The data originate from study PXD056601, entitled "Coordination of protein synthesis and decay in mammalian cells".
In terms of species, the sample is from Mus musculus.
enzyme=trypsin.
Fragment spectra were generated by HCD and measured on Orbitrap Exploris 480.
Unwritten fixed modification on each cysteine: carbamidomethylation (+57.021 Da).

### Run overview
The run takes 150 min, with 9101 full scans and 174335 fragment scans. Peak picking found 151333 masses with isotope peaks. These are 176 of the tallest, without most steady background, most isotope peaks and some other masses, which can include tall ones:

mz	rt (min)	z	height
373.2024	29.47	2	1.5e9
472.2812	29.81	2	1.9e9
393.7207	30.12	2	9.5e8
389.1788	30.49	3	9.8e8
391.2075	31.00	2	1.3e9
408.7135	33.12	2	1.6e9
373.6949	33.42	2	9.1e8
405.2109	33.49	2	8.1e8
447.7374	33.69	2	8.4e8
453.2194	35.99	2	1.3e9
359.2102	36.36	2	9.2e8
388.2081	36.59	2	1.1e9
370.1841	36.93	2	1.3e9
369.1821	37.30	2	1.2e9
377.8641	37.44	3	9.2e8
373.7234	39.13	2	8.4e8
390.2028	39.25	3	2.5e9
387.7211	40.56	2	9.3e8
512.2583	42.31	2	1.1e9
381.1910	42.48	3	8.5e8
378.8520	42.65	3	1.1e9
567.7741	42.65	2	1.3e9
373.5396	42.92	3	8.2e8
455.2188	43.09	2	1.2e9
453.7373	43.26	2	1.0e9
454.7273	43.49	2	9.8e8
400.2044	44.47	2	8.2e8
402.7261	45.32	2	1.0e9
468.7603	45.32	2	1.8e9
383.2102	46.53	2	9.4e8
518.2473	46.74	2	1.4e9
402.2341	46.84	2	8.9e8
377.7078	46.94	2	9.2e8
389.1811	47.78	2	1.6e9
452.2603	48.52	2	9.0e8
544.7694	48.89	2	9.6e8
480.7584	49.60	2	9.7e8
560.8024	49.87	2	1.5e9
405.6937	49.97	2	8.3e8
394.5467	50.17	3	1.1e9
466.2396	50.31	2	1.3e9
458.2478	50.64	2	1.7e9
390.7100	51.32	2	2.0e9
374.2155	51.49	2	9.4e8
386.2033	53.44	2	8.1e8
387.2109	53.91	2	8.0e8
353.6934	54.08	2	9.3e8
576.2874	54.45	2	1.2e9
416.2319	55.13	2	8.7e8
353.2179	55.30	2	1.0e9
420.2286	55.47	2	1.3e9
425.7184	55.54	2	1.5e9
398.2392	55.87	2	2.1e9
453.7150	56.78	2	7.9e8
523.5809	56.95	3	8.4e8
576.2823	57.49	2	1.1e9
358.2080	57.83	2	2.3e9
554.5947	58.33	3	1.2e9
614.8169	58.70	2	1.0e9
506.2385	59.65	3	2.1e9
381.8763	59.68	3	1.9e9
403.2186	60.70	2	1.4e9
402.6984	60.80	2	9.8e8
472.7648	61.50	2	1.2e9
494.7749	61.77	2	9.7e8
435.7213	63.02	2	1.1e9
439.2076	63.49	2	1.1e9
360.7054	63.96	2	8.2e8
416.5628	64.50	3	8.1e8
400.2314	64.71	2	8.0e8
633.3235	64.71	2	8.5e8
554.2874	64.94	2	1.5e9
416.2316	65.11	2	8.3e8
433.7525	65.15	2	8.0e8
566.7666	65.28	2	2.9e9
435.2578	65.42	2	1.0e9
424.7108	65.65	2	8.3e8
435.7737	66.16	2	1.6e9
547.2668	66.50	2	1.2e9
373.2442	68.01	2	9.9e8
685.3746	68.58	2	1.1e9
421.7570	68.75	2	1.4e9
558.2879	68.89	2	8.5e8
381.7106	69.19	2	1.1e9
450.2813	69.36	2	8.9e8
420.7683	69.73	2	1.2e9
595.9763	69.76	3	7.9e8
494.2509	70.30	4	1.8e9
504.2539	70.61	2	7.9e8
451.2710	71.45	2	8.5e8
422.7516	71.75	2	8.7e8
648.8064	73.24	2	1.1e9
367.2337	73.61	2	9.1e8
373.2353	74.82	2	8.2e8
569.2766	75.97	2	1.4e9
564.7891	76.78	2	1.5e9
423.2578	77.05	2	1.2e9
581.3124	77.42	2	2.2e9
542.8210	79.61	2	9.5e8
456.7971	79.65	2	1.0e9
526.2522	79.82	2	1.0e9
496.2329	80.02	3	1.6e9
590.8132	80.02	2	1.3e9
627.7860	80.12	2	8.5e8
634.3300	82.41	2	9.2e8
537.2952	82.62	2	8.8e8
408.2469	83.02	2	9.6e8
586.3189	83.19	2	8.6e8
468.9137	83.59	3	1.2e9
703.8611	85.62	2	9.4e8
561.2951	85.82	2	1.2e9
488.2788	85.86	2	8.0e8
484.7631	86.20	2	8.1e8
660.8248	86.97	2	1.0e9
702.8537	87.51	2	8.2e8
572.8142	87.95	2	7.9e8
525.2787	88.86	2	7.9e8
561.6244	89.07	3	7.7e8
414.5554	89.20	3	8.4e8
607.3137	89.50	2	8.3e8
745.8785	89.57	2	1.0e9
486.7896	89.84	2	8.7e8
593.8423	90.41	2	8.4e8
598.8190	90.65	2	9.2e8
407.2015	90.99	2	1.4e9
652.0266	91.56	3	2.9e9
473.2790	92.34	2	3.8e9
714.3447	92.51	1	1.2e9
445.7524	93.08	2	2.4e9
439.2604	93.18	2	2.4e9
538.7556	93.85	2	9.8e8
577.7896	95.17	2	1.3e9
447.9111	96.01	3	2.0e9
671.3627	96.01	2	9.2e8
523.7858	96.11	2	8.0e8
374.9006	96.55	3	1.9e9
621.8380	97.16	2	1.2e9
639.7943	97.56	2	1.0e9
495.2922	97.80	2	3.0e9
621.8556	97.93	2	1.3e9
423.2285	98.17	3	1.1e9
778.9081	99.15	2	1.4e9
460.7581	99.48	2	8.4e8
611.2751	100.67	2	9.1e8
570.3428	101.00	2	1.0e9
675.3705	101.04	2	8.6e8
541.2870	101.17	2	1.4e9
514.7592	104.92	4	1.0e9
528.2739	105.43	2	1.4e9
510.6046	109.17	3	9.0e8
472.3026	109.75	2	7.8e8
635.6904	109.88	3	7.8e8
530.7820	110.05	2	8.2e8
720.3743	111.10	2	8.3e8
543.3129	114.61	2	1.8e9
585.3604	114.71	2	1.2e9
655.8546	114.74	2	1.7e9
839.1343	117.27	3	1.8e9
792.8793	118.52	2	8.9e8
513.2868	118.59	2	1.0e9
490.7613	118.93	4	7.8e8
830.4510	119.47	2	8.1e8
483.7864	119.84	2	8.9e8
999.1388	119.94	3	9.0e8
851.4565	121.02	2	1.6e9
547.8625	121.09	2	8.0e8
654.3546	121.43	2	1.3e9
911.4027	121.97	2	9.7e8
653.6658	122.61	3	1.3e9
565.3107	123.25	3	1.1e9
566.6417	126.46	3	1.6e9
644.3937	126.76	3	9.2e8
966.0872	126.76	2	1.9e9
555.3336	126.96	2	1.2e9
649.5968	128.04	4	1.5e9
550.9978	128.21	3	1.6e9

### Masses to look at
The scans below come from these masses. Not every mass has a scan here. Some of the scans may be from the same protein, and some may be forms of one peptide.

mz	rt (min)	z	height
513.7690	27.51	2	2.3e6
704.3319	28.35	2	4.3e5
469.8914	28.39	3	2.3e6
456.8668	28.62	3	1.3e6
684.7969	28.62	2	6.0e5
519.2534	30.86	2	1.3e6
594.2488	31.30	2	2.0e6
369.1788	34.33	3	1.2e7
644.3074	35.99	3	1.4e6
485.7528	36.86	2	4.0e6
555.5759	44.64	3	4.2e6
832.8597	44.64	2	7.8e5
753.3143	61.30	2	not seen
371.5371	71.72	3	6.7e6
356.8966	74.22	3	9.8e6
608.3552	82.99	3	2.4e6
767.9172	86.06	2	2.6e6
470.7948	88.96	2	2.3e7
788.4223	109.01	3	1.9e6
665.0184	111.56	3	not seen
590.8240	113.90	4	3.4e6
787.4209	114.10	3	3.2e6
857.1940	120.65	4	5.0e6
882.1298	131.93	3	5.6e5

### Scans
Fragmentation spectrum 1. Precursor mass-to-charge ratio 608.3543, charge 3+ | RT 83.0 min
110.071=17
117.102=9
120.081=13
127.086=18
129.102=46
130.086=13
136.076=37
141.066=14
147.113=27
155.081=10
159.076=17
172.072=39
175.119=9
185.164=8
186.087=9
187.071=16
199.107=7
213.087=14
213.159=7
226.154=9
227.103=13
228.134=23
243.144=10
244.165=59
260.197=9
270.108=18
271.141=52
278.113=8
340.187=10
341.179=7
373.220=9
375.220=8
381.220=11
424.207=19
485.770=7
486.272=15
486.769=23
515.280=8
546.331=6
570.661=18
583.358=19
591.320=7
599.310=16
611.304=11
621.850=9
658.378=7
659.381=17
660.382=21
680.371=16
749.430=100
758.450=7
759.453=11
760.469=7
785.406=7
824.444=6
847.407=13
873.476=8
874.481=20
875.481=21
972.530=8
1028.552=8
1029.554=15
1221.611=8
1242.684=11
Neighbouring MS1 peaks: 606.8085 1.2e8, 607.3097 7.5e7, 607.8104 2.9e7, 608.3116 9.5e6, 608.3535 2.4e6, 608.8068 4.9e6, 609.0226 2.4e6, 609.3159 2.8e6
Peaks accounted for: [(129.102, "y1-H2O"), (147.113, "y1"), (875.481, "b8-NH3"), (570.661, "y15^3"), (1029.554, "y9-NH3"), (130.086, "y1-NH3"), (1242.684, "y11"), (340.187, "b3"), (260.197, "y2"), (621.850, "y11^2"), (515.280, "y9-NH3^2"), (1028.552, "y9-H2O")]
Candidate: LPELKPVDKESEVVLK
Confidence in the match: 90%

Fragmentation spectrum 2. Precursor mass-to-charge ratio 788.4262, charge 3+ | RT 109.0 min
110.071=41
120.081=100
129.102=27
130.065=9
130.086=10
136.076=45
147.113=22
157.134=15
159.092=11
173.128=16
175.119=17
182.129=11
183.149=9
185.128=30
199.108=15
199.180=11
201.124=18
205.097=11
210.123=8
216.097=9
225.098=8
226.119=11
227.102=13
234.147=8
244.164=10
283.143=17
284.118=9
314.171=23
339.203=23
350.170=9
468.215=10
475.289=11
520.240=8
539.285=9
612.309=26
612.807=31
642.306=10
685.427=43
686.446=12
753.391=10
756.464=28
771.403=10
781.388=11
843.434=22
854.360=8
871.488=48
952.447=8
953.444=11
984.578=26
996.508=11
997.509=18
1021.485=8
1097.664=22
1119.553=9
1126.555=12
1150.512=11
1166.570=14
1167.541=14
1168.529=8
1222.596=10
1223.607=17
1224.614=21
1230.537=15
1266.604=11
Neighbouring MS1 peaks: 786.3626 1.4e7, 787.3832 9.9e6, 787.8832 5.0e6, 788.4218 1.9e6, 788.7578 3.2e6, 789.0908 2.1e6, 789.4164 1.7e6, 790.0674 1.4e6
Peaks accounted for: [(871.488, "y8"), (685.427, "y6"), (185.128, "b2"), (756.464, "y7"), (129.102, "y1-H2O"), (984.578, "y9"), (314.171, "b3"), (339.203, "internal PIQ"), (147.113, "y1"), (1097.664, "y10"), (157.134, "a2"), (1167.541, "b11"), (781.388, "b7"), (475.289, "y4"), (1266.604, "b12"), (1150.512, "b11-NH3"), (130.086, "y1-NH3"), (753.391, "a7"), (539.285, "b5"), (234.147, "y2"), (1021.485, "b10-H2O"), (952.447, "b9")]
Candidate: LAEPQNQGNSQVLLDAPIQLSK
Confidence in the match: 99%

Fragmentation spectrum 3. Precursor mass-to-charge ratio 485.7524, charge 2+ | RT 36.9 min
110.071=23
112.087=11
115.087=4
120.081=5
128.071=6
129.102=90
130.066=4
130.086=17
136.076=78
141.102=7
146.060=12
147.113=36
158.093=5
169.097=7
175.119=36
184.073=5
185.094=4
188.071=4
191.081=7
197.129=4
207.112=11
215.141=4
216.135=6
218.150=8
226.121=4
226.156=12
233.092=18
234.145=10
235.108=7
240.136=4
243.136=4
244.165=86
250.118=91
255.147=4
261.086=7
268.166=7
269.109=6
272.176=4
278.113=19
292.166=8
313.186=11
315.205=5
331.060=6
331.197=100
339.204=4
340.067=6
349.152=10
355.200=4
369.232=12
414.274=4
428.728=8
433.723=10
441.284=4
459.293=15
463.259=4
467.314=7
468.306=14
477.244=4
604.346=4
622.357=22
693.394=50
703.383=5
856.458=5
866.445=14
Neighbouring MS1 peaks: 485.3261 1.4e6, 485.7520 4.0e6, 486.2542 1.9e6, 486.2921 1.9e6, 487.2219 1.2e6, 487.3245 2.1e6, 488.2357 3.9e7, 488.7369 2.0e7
Peaks accounted for: [(331.197, "y3"), (250.118, "a2"), (129.102, "y1-H2O"), (136.076, "imm(Y)"), (693.394, "y6"), (147.113, "y1"), (622.357, "y5"), (278.113, "b2"), (130.086, "y1-NH3"), (459.293, "y4"), (226.156, "internal KP"), (207.112, "internal YA-CO"), (313.186, "y3-H2O"), (234.145, "y2"), (349.152, "b3"), (428.728, "y7^2"), (292.166, "internal YK"), (235.108, "internal YA"), (261.086, "b2-NH3"), (216.135, "y2-H2O"), (856.458, "y7"), (185.094, "internal PS"), (441.284, "y4-H2O"), (477.244, "precursor-NH3^2"), (604.346, "y5-H2O")]
Candidate: NYAYKPSK
Confidence in the match: 99%

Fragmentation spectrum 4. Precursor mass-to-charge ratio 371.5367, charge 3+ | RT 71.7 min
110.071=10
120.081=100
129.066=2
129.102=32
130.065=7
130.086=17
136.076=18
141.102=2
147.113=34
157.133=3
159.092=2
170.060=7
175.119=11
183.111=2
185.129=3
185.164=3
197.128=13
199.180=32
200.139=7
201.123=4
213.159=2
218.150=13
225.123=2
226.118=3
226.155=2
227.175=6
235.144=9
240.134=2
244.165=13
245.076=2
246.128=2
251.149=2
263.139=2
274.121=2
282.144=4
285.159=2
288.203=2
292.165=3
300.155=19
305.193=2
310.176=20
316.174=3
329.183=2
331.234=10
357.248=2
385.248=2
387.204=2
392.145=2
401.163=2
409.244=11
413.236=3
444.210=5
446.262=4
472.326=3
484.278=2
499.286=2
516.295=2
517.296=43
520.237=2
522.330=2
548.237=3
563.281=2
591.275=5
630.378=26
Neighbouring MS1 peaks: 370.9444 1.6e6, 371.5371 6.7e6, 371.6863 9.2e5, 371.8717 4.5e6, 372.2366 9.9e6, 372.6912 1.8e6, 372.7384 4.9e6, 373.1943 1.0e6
Peaks accounted for: [(120.081, "imm(F)"), (147.113, "y1"), (129.102, "y1-H2O"), (310.176, "y2"), (136.076, "imm(Y)"), (130.086, "y1-NH3"), (409.244, "y3"), (200.139, "b2"), (591.275, "b5"), (444.210, "b4"), (292.165, "y2-H2O"), (522.330, "y4"), (392.145, "internal EDF"), (520.237, "internal KEDF"), (183.111, "b2-NH3"), (329.183, "b3"), (563.281, "a5")]
Candidate: AKEDFLVYK
Confidence in the match: 99%

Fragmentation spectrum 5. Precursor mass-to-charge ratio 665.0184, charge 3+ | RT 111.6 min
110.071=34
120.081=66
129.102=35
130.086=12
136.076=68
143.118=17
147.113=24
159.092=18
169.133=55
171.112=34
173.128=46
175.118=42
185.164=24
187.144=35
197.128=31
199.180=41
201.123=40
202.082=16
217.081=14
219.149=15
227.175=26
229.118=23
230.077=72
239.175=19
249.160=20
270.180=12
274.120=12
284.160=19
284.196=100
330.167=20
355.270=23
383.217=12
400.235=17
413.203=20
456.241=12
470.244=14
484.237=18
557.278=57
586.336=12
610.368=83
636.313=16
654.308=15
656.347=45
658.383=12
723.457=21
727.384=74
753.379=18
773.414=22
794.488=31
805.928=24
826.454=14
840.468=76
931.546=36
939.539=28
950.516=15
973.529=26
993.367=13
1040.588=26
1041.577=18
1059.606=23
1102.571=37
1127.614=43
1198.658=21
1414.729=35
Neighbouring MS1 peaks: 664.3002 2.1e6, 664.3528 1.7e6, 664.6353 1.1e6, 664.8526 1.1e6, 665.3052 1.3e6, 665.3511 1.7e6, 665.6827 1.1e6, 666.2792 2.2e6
Peaks accounted for: [(610.368, "y5"), (230.077, "b2"), (136.076, "imm(Y)"), (175.118, "y1"), (931.546, "y8"), (110.071, "imm(H)"), (794.488, "y7"), (1059.606, "y9"), (723.457, "y6"), (330.167, "internal LTD"), (400.235, "y3"), (202.082, "a2"), (654.308, "b6-H2O")]
Candidate: DNLTDLYVQHAIPLPQR
Confidence in the match: 99%
Probably mixed in: LGLVPVSEASTVIAVSSAHR, 3+, precursor 665.04. Ions: b2 171.112, b3 284.196, y3 383.217, y4 470.244, y5 557.278, y6 656.347, y7 727.384, y8 840.468, y9 939.539, y10 1040.588, y11 1127.614, y12 1198.658, y14 1414.729

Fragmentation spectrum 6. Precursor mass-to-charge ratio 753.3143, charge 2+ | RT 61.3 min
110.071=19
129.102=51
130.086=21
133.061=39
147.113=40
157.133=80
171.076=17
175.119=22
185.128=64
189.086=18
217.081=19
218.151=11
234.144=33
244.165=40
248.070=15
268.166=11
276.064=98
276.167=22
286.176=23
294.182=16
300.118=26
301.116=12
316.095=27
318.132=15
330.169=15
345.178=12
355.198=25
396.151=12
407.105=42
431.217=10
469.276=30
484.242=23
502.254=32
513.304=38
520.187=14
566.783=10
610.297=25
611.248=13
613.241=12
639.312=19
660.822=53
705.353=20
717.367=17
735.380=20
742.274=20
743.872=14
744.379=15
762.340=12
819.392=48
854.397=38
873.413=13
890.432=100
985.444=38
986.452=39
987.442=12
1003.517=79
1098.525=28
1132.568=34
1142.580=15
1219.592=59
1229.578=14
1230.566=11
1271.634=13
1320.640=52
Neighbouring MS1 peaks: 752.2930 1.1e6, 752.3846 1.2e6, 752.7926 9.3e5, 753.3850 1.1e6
Peaks accounted for: [(276.064, "b2"), (129.102, "y1-H2O"), (407.105, "b3"), (147.113, "y1"), (244.165, "y2"), (986.452, "y8 13C"), (985.444, "y8"), (854.397, "y7"), (502.254, "y4"), (1098.525, "y9"), (355.198, "y3-H2O"), (484.242, "y4-H2O"), (130.086, "y1-NH3"), (639.312, "y5"), (110.071, "imm(H)"), (248.070, "a2"), (520.187, "b4"), (1229.578, "y10"), (396.151, "internal HEE")]
Candidate: DCMLMSQHEEPK as its M+1 isotope
Confidence in the match: 99%

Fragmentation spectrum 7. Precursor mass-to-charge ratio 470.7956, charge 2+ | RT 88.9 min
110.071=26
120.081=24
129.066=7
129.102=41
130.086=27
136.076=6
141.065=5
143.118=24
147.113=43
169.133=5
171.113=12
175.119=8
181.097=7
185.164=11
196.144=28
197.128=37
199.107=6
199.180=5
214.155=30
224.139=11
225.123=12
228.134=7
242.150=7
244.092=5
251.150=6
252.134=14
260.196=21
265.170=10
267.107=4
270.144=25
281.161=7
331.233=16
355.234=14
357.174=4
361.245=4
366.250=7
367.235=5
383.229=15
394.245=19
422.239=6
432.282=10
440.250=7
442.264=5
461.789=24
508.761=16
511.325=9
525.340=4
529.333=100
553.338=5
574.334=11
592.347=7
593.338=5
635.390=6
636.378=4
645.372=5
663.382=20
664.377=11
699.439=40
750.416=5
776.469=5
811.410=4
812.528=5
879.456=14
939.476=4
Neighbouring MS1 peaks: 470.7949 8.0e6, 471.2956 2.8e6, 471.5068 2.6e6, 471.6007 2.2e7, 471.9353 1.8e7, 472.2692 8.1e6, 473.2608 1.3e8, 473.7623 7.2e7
Peaks accounted for: [(529.333, "y5"), (147.113, "y1"), (129.102, "y1-H2O"), (699.439, "y7"), (214.155, "a2"), (130.086, "y1-NH3"), (270.144, "internal PTA"), (143.118, "internal LG-CO"), (461.789, "precursor-H2O^2"), (260.196, "y2"), (663.382, "b7-H2O"), (394.245, "b4-H2O"), (331.233, "y3"), (383.229, "internal LPTA"), (252.134, "internal PTA-H2O"), (225.123, "b2-NH3"), (171.113, "internal LG"), (224.139, "b2-H2O"), (265.170, "y5^2"), (432.282, "y4"), (511.325, "y5-H2O"), (281.161, "b3-H2O"), (592.347, "b6-H2O"), (181.097, "internal PT-H2O"), (242.150, "b2"), (199.107, "internal PT"), (812.528, "y8"), (776.469, "b8-H2O")]
Candidate: QLGLPTALK
Confidence in the match: 99%

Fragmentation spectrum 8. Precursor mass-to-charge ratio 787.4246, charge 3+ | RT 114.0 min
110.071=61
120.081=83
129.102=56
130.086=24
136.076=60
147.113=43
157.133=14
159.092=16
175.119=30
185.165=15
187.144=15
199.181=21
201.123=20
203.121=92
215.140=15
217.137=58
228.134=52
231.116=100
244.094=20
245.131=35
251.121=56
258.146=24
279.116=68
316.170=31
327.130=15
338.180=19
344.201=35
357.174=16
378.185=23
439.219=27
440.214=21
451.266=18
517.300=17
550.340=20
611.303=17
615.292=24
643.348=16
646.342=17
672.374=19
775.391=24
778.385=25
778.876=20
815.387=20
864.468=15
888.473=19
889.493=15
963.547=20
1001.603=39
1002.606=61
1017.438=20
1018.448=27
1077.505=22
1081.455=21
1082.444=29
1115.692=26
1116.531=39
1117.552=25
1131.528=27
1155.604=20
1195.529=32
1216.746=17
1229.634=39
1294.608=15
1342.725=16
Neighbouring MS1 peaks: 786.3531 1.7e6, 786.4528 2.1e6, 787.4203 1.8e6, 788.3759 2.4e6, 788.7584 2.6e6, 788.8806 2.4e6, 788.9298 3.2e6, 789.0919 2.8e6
Peaks accounted for: [(120.081, "imm(F)"), (110.071, "imm(H)"), (136.076, "imm(Y)"), (217.137, "a2"), (129.102, "y1-H2O"), (147.113, "y1"), (245.131, "b2"), (316.170, "b3"), (439.219, "y3"), (258.146, "y2-H2O"), (130.086, "y1-NH3"), (1155.604, "y9"), (338.180, "internal VHT"), (672.374, "b6")]
Candidate: MLALKDPVHTVSLQQFIYEK
Confidence in the match: 90%
Probably mixed in: MVILNNLEELEQK, 2+, precursor 786.92. Ions: b2 231.116, b3 344.201, y4 517.300, y5 646.342, y7 888.473, y10 1229.634, y11 1342.725

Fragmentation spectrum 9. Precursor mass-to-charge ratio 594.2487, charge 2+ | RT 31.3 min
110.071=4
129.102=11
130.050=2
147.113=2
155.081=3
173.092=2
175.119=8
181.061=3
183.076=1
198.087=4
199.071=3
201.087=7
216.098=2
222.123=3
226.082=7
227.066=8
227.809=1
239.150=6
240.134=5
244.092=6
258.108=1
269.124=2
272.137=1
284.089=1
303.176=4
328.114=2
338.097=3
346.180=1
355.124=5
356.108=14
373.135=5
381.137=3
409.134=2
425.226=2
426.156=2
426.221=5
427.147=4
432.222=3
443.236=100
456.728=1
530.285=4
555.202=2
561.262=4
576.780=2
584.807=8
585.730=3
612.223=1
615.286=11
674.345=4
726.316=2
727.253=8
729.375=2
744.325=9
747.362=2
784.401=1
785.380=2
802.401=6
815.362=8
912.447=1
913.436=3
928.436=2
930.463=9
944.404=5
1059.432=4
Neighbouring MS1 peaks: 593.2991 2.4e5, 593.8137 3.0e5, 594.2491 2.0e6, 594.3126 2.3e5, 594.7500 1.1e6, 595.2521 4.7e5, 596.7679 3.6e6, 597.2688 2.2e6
Peaks accounted for: [(443.236, "y4"), (356.108, "b3-NH3"), (615.286, "y6"), (744.325, "y7"), (727.253, "b7-H2O"), (227.066, "b2-NH3"), (175.119, "y1"), (815.362, "y8"), (226.082, "b2-H2O"), (201.087, "internal EA"), (244.092, "b2"), (944.404, "y9"), (355.124, "b3-H2O"), (373.135, "b3"), (427.147, "b4-NH3"), (1059.432, "y10"), (155.081, "internal PG"), (585.730, "precursor-NH3^2"), (555.202, "b5-H2O"), (216.098, "a2"), (425.226, "y4-H2O"), (426.156, "b4-H2O"), (726.316, "y7-H2O"), (269.124, "internal PGN"), (173.092, "internal EA-CO"), (346.180, "y3"), (272.137, "y2-NH3"), (612.223, "b6-H2O"), (183.076, "internal EA-H2O"), (258.108, "internal AEG")]
Candidate: QDEAEGDPGNR
Confidence in the match: 99%
Probably mixed in: QKQQLEEQR, 2+, precursor 593.81. Ions: y2 303.176, y3 432.222, y4 561.262, y5 674.345, y6 802.401, y7 930.463

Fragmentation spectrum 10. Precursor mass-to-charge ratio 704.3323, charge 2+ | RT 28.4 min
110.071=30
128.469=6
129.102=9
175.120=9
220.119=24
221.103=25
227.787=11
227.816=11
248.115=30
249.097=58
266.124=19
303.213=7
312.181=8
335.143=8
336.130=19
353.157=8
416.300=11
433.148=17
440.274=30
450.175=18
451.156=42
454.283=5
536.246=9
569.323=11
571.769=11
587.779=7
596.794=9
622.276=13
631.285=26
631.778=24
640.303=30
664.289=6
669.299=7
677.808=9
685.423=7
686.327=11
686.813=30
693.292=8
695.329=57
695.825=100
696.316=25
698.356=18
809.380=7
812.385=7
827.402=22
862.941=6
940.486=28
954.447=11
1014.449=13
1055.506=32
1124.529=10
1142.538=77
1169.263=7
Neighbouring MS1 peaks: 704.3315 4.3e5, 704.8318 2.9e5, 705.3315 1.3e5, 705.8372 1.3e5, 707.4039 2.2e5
Peaks accounted for: [(695.825, "precursor-NH3^2"), (1142.538, "y9"), (249.097, "b2-NH3"), (695.329, "precursor-H2O^2"), (451.156, "b4-NH3"), (1055.506, "y8"), (248.115, "b2-H2O"), (640.303, "y10^2"), (110.071, "imm(H)"), (440.274, "y3"), (940.486, "y7"), (631.285, "b10^2"), (827.402, "y6"), (336.130, "b3-NH3"), (266.124, "b2"), (450.175, "b4-H2O"), (698.356, "y5"), (622.276, "b10-H2O^2"), (569.323, "y4"), (571.769, "y9^2"), (1124.529, "y9-H2O"), (129.102, "y1-H2O"), (693.292, "b6-NH3"), (335.143, "b3-H2O"), (353.157, "b3"), (809.380, "y6-H2O"), (303.213, "y2")]
Candidate: QHSDLEEEHRK
Confidence in the match: 99%

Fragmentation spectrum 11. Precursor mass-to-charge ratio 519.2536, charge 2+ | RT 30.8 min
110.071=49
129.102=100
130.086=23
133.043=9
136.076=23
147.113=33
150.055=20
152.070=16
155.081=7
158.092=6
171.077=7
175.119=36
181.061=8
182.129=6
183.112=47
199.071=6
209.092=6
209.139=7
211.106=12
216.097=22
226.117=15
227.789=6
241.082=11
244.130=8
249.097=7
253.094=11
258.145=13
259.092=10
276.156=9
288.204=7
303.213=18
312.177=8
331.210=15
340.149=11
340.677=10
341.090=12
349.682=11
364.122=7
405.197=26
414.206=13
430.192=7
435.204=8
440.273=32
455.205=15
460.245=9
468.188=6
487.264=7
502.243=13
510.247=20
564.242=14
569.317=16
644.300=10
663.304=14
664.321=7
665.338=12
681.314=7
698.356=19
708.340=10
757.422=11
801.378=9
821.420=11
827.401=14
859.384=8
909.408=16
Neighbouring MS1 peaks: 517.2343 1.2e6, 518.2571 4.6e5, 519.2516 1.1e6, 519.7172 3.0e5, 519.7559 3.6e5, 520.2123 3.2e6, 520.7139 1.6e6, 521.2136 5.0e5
Peaks accounted for: [(129.102, "y1-H2O"), (110.071, "imm(H)"), (183.112, "a2"), (147.113, "y1"), (440.273, "y3"), (405.197, "y6-H2O^2"), (130.086, "y1-NH3"), (510.247, "precursor-H2O^2"), (698.356, "y5"), (303.213, "y2"), (569.317, "y4"), (827.401, "y6"), (414.206, "y6^2"), (211.106, "b2"), (340.149, "b3"), (349.682, "y5^2"), (340.677, "y5-H2O^2"), (276.156, "y4-H2O^2")]
Candidate: (pyro)-QVEEEHRK
Confidence in the match: 99%

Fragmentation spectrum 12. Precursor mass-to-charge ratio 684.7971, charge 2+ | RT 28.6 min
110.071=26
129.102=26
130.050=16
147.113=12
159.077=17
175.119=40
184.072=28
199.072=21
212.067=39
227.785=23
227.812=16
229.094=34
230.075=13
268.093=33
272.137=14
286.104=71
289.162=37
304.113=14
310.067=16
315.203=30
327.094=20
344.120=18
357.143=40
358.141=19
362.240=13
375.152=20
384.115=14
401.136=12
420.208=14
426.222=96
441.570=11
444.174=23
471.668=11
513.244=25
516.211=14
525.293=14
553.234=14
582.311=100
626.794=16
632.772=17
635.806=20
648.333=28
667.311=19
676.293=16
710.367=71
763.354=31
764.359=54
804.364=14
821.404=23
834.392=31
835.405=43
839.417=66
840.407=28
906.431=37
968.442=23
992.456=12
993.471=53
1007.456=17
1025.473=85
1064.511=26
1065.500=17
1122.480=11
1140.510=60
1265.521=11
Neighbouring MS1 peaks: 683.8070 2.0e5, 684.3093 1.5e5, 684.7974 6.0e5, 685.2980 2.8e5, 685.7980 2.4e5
Peaks accounted for: [(582.311, "y5"), (426.222, "y3"), (1025.473, "y9"), (710.367, "y6"), (839.417, "y7"), (1140.510, "y10"), (175.119, "y1"), (212.067, "b2-NH3"), (289.162, "y2"), (229.094, "b2"), (110.071, "imm(H)"), (513.244, "y9^2"), (821.404, "y7-H2O"), (968.442, "y8"), (444.174, "internal GEEQ"), (327.094, "b3-NH3"), (344.120, "b3"), (1007.456, "y9-H2O"), (676.293, "precursor-NH3^2"), (272.137, "y2-NH3"), (525.293, "y4"), (384.115, "b4-NH3"), (420.208, "y7^2"), (230.075, "internal ND"), (401.136, "b4"), (1122.480, "y10-H2O")]
Candidate: NNDGEEQGVHNR
Confidence in the match: 99%

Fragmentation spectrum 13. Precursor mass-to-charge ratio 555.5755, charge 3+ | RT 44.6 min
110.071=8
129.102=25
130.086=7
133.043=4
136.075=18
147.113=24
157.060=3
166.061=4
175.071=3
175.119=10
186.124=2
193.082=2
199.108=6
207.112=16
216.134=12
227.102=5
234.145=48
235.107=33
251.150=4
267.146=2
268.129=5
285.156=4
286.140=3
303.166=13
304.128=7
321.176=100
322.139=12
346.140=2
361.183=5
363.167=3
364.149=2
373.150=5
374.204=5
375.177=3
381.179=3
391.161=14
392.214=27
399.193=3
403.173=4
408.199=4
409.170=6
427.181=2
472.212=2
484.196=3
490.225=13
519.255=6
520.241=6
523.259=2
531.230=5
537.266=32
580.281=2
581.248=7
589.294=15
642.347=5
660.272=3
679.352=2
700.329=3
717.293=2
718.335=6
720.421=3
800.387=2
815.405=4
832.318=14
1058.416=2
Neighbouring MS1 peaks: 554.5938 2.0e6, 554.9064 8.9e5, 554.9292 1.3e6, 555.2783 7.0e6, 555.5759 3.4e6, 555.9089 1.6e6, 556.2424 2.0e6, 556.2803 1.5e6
Peaks accounted for: [(589.294, "y5"), (832.318, "b8-H2O"), (490.225, "y4"), (175.119, "y1"), (110.071, "imm(H)"), (718.335, "y6"), (199.108, "a2"), (361.183, "y3"), (227.102, "b2"), (531.230, "b5-H2O"), (403.173, "b4-H2O"), (408.199, "y7^2"), (700.329, "y6-H2O"), (660.272, "b6-H2O"), (399.193, "y7-H2O^2"), (717.293, "b7-H2O"), (1058.416, "b10-H2O"), (472.212, "y4-H2O")]
Candidate: EPGHQEGDPEVEADR
Confidence in the match: 99%

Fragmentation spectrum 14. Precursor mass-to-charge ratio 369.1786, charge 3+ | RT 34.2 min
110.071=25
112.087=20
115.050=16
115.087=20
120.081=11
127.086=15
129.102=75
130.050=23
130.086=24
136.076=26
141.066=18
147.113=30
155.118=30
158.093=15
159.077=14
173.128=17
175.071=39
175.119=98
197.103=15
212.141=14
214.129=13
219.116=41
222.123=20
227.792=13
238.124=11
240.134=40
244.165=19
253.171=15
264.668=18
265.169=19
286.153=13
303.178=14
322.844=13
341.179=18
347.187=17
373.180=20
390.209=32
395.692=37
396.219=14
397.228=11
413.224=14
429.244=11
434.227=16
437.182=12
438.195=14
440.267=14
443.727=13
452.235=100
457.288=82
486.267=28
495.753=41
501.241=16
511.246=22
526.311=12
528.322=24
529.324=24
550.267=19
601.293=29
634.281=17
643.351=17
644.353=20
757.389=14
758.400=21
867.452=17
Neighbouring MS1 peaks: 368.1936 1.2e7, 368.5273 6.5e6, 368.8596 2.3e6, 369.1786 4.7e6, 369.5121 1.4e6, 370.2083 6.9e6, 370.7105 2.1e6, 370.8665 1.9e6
Peaks accounted for: [(452.235, "y7^2"), (175.119, "y1"), (495.753, "y8^2"), (175.071, "a2"), (395.692, "y6^2"), (390.209, "y3"), (112.087, "imm(R-NH3)"), (373.180, "y3-NH3"), (634.281, "y5"), (501.241, "y4-H2O"), (158.093, "y1-NH3"), (303.178, "y2"), (286.153, "y2-NH3"), (443.727, "y7-NH3^2")]
Candidate: DSLRDESQR
Confidence in the match: 99%

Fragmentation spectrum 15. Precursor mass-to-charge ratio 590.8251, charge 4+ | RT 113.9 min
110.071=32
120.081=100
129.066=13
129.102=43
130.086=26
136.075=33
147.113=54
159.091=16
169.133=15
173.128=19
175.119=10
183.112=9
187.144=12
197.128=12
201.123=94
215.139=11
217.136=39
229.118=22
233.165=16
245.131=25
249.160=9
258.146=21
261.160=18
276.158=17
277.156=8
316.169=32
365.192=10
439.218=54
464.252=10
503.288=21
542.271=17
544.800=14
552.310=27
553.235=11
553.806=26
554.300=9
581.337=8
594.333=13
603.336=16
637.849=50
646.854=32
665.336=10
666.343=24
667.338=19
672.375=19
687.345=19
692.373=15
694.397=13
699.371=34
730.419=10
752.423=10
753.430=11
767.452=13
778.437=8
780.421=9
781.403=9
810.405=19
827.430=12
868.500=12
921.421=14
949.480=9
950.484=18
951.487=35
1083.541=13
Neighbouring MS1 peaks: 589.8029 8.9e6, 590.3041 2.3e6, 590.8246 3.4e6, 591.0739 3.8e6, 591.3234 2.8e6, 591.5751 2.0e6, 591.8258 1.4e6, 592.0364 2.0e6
The same neutral mass as scan 8, in a different charge state and at about the same time. Recurring here: that scan's b2, b3, b6, y1 and y3.
Peaks accounted for: [(120.081, "imm(F)"), (201.123, "internal TV"), (439.218, "y3"), (147.113, "y1"), (637.849, "b12-H2O^2"), (129.102, "y1-H2O"), (217.136, "a2"), (699.371, "y5"), (136.075, "imm(Y)"), (646.854, "b12^2"), (316.169, "b3"), (110.071, "imm(H)"), (130.086, "y1-NH3"), (553.806, "b10^2"), (245.131, "b2"), (258.146, "y2-H2O"), (173.128, "internal TV-CO"), (810.405, "y6-NH3"), (672.375, "b6"), (261.160, "internal FI"), (276.158, "y2"), (603.336, "b11^2"), (233.165, "internal FI-CO"), (169.133, "internal PV-CO"), (544.800, "b10-H2O^2"), (694.397, "b13-H2O^2"), (594.333, "b11-H2O^2"), (868.500, "b8"), (197.128, "internal PV"), (827.430, "y6"), (249.160, "internal IY-CO"), (183.112, "internal TV-H2O"), (277.156, "internal IY")]
Candidate: MLALKDPVHTVSLQQFIYEK
Confidence in the match: 99%

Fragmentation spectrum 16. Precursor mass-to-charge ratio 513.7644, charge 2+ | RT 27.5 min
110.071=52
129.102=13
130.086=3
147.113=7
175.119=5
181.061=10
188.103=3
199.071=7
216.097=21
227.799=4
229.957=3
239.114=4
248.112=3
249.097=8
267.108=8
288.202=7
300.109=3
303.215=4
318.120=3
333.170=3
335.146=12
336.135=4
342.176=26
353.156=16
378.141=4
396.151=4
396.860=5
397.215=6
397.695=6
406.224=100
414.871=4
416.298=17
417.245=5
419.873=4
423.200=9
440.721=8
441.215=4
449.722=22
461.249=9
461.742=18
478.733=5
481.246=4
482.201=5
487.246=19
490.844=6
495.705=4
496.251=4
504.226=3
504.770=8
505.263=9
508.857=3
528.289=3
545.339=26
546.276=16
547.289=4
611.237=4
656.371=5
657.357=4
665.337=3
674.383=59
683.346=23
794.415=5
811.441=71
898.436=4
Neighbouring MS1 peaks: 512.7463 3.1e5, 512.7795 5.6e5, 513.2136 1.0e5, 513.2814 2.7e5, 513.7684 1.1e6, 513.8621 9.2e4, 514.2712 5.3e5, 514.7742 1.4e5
Peaks accounted for: [(406.224, "y6^2"), (811.441, "y6"), (674.383, "y5"), (110.071, "imm(H)"), (545.339, "y4"), (216.097, "b2"), (461.742, "y7-NH3^2"), (416.298, "y3"), (353.156, "b3"), (129.102, "y1-H2O"), (335.146, "b3-H2O"), (461.249, "y7-H2O^2"), (267.108, "internal HE"), (249.097, "internal HE-H2O"), (440.721, "b7^2"), (199.071, "b2-NH3"), (147.113, "y1"), (397.215, "y6-H2O^2"), (794.415, "y6-NH3"), (656.371, "y5-H2O"), (482.201, "b4"), (239.114, "internal HE-CO"), (611.237, "b5"), (303.215, "y2"), (378.141, "internal HEE-H2O"), (657.357, "y5-NH3"), (396.151, "internal HEE"), (188.103, "a2"), (130.086, "y1-NH3")]
Candidate: SQHEELRK
Confidence in the match: 90%

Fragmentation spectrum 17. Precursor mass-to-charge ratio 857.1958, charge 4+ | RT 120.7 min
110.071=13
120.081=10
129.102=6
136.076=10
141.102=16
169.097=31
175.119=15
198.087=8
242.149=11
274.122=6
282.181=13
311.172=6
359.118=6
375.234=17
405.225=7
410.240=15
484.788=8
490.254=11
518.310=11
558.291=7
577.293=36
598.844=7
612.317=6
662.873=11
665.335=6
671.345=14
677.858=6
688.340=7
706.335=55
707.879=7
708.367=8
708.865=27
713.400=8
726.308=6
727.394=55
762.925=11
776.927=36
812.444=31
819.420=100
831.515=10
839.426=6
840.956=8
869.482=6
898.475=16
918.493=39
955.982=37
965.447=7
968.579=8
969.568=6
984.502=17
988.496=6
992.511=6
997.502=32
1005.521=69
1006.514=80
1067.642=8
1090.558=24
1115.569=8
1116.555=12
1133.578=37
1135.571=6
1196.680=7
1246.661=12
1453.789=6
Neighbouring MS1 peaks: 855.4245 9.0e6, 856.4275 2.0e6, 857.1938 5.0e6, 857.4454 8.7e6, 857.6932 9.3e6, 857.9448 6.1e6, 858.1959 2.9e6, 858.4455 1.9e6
Peaks accounted for: [(819.420, "y7"), (1006.514, "b19^2"), (1005.521, "y9"), (706.335, "y6"), (727.394, "b13^2"), (918.493, "y8"), (1133.578, "y10"), (955.982, "b18^2"), (776.927, "b14^2"), (577.293, "y5"), (997.502, "b19-H2O^2"), (169.097, "internal PA"), (812.444, "b15^2"), (1090.558, "b21^2"), (375.234, "y3"), (141.102, "internal PA-CO"), (898.475, "b17^2"), (410.240, "internal PALQ"), (175.119, "y1"), (671.345, "b19^3"), (110.071, "imm(H)"), (282.181, "internal PAL"), (1246.661, "y11"), (1116.555, "y10-NH3"), (242.149, "internal LQ"), (518.310, "b5"), (662.873, "b12^2"), (831.515, "b8"), (1067.642, "b10"), (968.579, "b9"), (840.956, "b16^2"), (1115.569, "y10-H2O"), (484.788, "b9^2"), (707.879, "y13^2"), (405.225, "b4"), (558.291, "y10-H2O^2"), (1196.680, "b11"), (598.844, "b11^2"), (359.118, "internal AGDD"), (988.496, "y9-NH3"), (1453.789, "b13")]
Candidate: VPAHISLLHVEQEVAGDDTPALQSVLESDTVR
Confidence in the match: 99%

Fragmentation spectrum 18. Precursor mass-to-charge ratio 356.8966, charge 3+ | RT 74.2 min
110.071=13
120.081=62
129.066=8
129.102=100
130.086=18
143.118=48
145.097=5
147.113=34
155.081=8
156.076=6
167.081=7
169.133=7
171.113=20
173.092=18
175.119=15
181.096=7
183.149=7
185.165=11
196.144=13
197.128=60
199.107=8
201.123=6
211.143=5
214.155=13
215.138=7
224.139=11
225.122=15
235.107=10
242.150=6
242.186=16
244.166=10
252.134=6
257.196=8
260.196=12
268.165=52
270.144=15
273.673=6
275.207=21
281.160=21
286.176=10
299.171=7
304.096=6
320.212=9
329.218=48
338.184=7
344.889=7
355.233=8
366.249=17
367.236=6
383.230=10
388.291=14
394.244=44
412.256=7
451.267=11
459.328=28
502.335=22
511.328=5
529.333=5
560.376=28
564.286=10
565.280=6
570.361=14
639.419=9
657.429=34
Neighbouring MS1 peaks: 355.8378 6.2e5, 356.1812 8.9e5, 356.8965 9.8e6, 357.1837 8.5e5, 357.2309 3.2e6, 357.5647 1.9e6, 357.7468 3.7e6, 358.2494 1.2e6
Against scan 7, the neutral mass is about 128.09 Da heavier. Recurring here: scan 7's b2 and y1. Moved by the same mass, divided by the ion's charge: scan 7's y2 to 388.291 (y3 here), y3 to 459.328 (y4 here), y4 to 560.376 (y5 here), y5 to 657.429 (y6 here), y5^2 to 329.218 (y6^2 here).
Peaks accounted for: [(129.102, "y1-H2O"), (268.165, "internal GLP"), (329.218, "y6^2"), (394.244, "b4-H2O"), (657.429, "y6"), (147.113, "y1"), (459.328, "y4"), (560.376, "y5"), (275.207, "y2"), (281.160, "b3-H2O"), (130.086, "y1-NH3"), (270.144, "internal PTA"), (225.122, "b2-NH3"), (388.291, "y3"), (214.155, "a2"), (224.139, "b2-H2O"), (383.230, "internal LPTA"), (286.176, "internal TAL"), (639.419, "y6-H2O"), (320.212, "y6-H2O^2"), (257.196, "y2-H2O"), (412.256, "b4"), (299.171, "b3"), (252.134, "internal PTA-H2O"), (242.150, "b2")]
Candidate: QLGLPTALKK
Confidence in the match: 99%

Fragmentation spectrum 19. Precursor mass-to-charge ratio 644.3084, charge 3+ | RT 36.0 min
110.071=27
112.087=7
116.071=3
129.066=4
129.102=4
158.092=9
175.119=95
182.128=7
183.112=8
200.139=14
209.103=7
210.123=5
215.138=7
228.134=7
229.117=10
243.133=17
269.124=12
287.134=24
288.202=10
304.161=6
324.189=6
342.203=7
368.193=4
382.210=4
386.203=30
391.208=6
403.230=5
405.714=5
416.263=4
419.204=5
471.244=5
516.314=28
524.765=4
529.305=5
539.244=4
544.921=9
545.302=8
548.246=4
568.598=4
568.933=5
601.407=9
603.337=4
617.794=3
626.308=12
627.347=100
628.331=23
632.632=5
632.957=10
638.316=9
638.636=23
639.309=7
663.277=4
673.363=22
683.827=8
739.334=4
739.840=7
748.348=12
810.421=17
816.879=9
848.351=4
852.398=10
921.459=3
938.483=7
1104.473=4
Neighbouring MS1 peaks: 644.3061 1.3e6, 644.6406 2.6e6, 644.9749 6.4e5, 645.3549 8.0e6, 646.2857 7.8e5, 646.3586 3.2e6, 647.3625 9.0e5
Peaks accounted for: [(175.119, "y1"), (110.071, "imm(H)"), (638.636, "precursor-NH3^3"), (673.363, "y5"), (810.421, "y6"), (200.139, "a2"), (748.348, "y12^2"), (626.308, "y10^2"), (852.398, "y14^2"), (288.202, "y2"), (816.879, "y13^2"), (158.092, "y1-NH3"), (544.921, "y13^3"), (683.827, "y11^2"), (545.302, "y4"), (938.483, "y7"), (209.103, "internal AH"), (112.087, "imm(R-NH3)"), (739.840, "y12-NH3^2"), (228.134, "b2"), (405.714, "y6^2"), (568.933, "y14^3 13C"), (419.204, "b4-NH3"), (210.123, "b2-H2O"), (568.598, "y14^3"), (848.351, "b8-NH3"), (663.277, "b6-NH3"), (739.334, "y12-H2O^2"), (524.765, "y8-H2O^2"), (1104.473, "b10-NH3"), (416.263, "y3"), (548.246, "b5-NH3"), (617.794, "y10-NH3^2"), (921.459, "y7-NH3")]
Candidate: QVAHEDGQQQHQEQLR
Confidence in the match: 99%

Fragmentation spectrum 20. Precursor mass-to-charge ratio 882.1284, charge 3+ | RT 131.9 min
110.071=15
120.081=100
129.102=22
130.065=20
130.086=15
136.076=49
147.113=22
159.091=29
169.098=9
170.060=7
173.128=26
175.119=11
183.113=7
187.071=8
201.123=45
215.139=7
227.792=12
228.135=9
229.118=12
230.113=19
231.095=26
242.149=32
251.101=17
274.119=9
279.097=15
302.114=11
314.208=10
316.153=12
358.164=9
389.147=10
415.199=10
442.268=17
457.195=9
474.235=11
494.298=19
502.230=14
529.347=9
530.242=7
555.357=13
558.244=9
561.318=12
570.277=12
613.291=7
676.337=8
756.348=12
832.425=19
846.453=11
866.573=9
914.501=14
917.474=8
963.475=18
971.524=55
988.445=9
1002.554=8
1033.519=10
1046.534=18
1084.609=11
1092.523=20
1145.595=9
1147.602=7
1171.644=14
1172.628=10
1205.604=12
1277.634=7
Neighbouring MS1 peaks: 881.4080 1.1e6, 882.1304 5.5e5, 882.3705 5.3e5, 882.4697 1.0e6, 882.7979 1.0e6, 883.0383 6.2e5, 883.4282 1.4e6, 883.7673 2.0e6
Peaks accounted for: [(120.081, "imm(F)"), (971.524, "y9"), (136.076, "imm(Y)"), (201.123, "b2"), (242.149, "internal LQ"), (173.128, "a2"), (147.113, "y1"), (129.102, "y1-H2O"), (494.298, "y4"), (442.268, "b4"), (130.086, "y1-NH3"), (914.501, "y8"), (1171.644, "y11"), (555.357, "b5"), (570.277, "internal PETEL"), (1084.609, "y10"), (314.208, "b3"), (457.195, "internal PETE"), (228.135, "internal LGG"), (187.071, "internal GE"), (183.113, "b2-H2O")]
Candidate: SILQLPETELGEYSLGGYSISFLK
Confidence in the match: 90%

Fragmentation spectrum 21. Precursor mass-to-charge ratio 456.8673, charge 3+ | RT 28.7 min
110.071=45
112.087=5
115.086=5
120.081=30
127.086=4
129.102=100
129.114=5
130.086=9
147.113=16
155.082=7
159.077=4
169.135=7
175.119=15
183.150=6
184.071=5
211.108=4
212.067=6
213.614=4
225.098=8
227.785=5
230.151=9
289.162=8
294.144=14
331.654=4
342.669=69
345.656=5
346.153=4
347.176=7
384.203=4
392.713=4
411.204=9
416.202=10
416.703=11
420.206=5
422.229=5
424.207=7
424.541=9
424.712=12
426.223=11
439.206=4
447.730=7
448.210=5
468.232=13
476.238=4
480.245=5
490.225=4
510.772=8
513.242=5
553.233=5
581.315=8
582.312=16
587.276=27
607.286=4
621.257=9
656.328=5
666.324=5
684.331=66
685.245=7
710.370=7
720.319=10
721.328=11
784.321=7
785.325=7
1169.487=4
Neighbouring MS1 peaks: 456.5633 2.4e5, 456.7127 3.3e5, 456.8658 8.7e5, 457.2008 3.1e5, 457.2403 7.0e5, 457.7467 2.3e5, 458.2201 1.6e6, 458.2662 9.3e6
Same neutral mass as scan 12, in a different charge state and at about the same time. Shared peaks include that scan's y1, y2, y3, y5, y6, y7^2 and y9^2.
Peaks accounted for: [(110.071, "imm(H)"), (582.312, "y5"), (175.119, "y1"), (426.223, "y3"), (411.204, "y7-H2O^2"), (289.162, "y2"), (710.370, "y6"), (347.176, "y6-NH3^2"), (212.067, "b2-NH3"), (129.114, "imm(R)"), (513.242, "y9^2"), (112.087, "imm(R-NH3)"), (420.206, "y7^2"), (213.614, "y3^2")]
Candidate: NNDGEEQGVHNR
Confidence in the match: 99%

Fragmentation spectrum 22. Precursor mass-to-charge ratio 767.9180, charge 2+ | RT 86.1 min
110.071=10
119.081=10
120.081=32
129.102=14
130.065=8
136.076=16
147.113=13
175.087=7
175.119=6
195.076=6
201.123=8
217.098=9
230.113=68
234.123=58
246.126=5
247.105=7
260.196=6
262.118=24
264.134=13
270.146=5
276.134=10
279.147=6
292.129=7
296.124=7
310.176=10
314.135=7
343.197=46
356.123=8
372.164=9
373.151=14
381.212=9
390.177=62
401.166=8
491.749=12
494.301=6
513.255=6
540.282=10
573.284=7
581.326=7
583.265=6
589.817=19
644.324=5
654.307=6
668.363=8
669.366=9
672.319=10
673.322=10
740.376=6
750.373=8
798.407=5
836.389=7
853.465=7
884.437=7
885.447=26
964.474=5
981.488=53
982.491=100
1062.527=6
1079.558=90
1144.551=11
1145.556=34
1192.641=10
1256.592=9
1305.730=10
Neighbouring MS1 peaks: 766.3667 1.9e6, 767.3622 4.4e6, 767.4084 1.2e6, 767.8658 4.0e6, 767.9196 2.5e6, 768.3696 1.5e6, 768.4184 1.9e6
Peaks accounted for: [(1079.558, "y9"), (230.113, "b2"), (343.197, "b3"), (491.749, "y8^2"), (540.282, "y9^2"), (110.071, "imm(H)"), (1192.641, "y10"), (1305.730, "y11"), (853.465, "y7"), (513.255, "y4"), (740.376, "y6"), (175.119, "y1"), (1062.527, "y9-NH3")]
Candidate: TQLLPELQVSHNR
Confidence in the match: 99%

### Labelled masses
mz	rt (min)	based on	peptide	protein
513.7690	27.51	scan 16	SQHEELRK	Golim4
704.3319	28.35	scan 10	QHSDLEEEHRK	Golim4
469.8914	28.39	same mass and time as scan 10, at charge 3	QHSDLEEEHRK	Golim4
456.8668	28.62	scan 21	NNDGEEQGVHNR	Golim4
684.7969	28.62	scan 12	NNDGEEQGVHNR	Golim4
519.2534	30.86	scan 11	(pyro)-QVEEEHRK	Golim4
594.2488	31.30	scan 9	QDEAEGDPGNR	Golim4
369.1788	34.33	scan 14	DSLRDESQR	Ccdc43
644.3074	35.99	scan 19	QVAHEDGQQQHQEQLR	Golim4
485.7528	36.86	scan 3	NYAYKPSK	Ipo11
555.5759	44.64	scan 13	EPGHQEGDPEVEADR	Golim4
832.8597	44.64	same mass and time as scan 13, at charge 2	EPGHQEGDPEVEADR	Golim4
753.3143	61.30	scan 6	DCMLMSQHEEPK as its M+1 isotope	Ipo11
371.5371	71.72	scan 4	AKEDFLVYK	Golim4
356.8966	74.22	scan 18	QLGLPTALKK	Mrto4
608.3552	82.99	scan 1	LPELKPVDKESEVVLK	Abcf3
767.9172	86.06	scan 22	TQLLPELQVSHNR	Ipo11
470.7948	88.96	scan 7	QLGLPTALK	Mrto4
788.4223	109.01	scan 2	LAEPQNQGNSQVLLDAPIQLSK	Abcf3
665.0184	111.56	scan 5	DNLTDLYVQHAIPLPQR	Ashwin (Q922M7)
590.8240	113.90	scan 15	MLALKDPVHTVSLQQFIYEK	Ipo11
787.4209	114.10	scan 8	MLALKDPVHTVSLQQFIYEK	Ipo11
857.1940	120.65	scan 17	VPAHISLLHVEQEVAGDDTPALQSVLESDTVR	Abcf3
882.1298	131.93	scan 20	SILQLPETELGEYSLGGYSISFLK	Ubl7

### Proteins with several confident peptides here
- Scans 1, 2 and 17: 3 peptides of ATP-binding cassette sub-family F member 3 (Abcf3, Q8K268). These scans cover residues 74-95, 230-261 and 464-479 of its 709 residues.
- Scans 3, 6, 8, 15 and 22: 4 peptides of Importin-11 (Ipo11, Q8K2V6). These scans cover residues 330-337, 476-488, 893-904 and 921-940 of its 975 residues.
- Scans 4, 9, 10, 11, 12, 13, 16, 19 and 21: 8 peptides of Golgi integral membrane protein 4 (Golim4, Q8BXA1). These scans cover residues 85-93, 123-141, 298-305, 425-440, 476-486, 491-505 and 612-623 of its 655 residues.
- Scans 7 and 18: 2 peptides of mRNA turnover protein 4 homolog (Mrto4, Q9D0I8). These scans cover residues 155-164 of its 239 residues.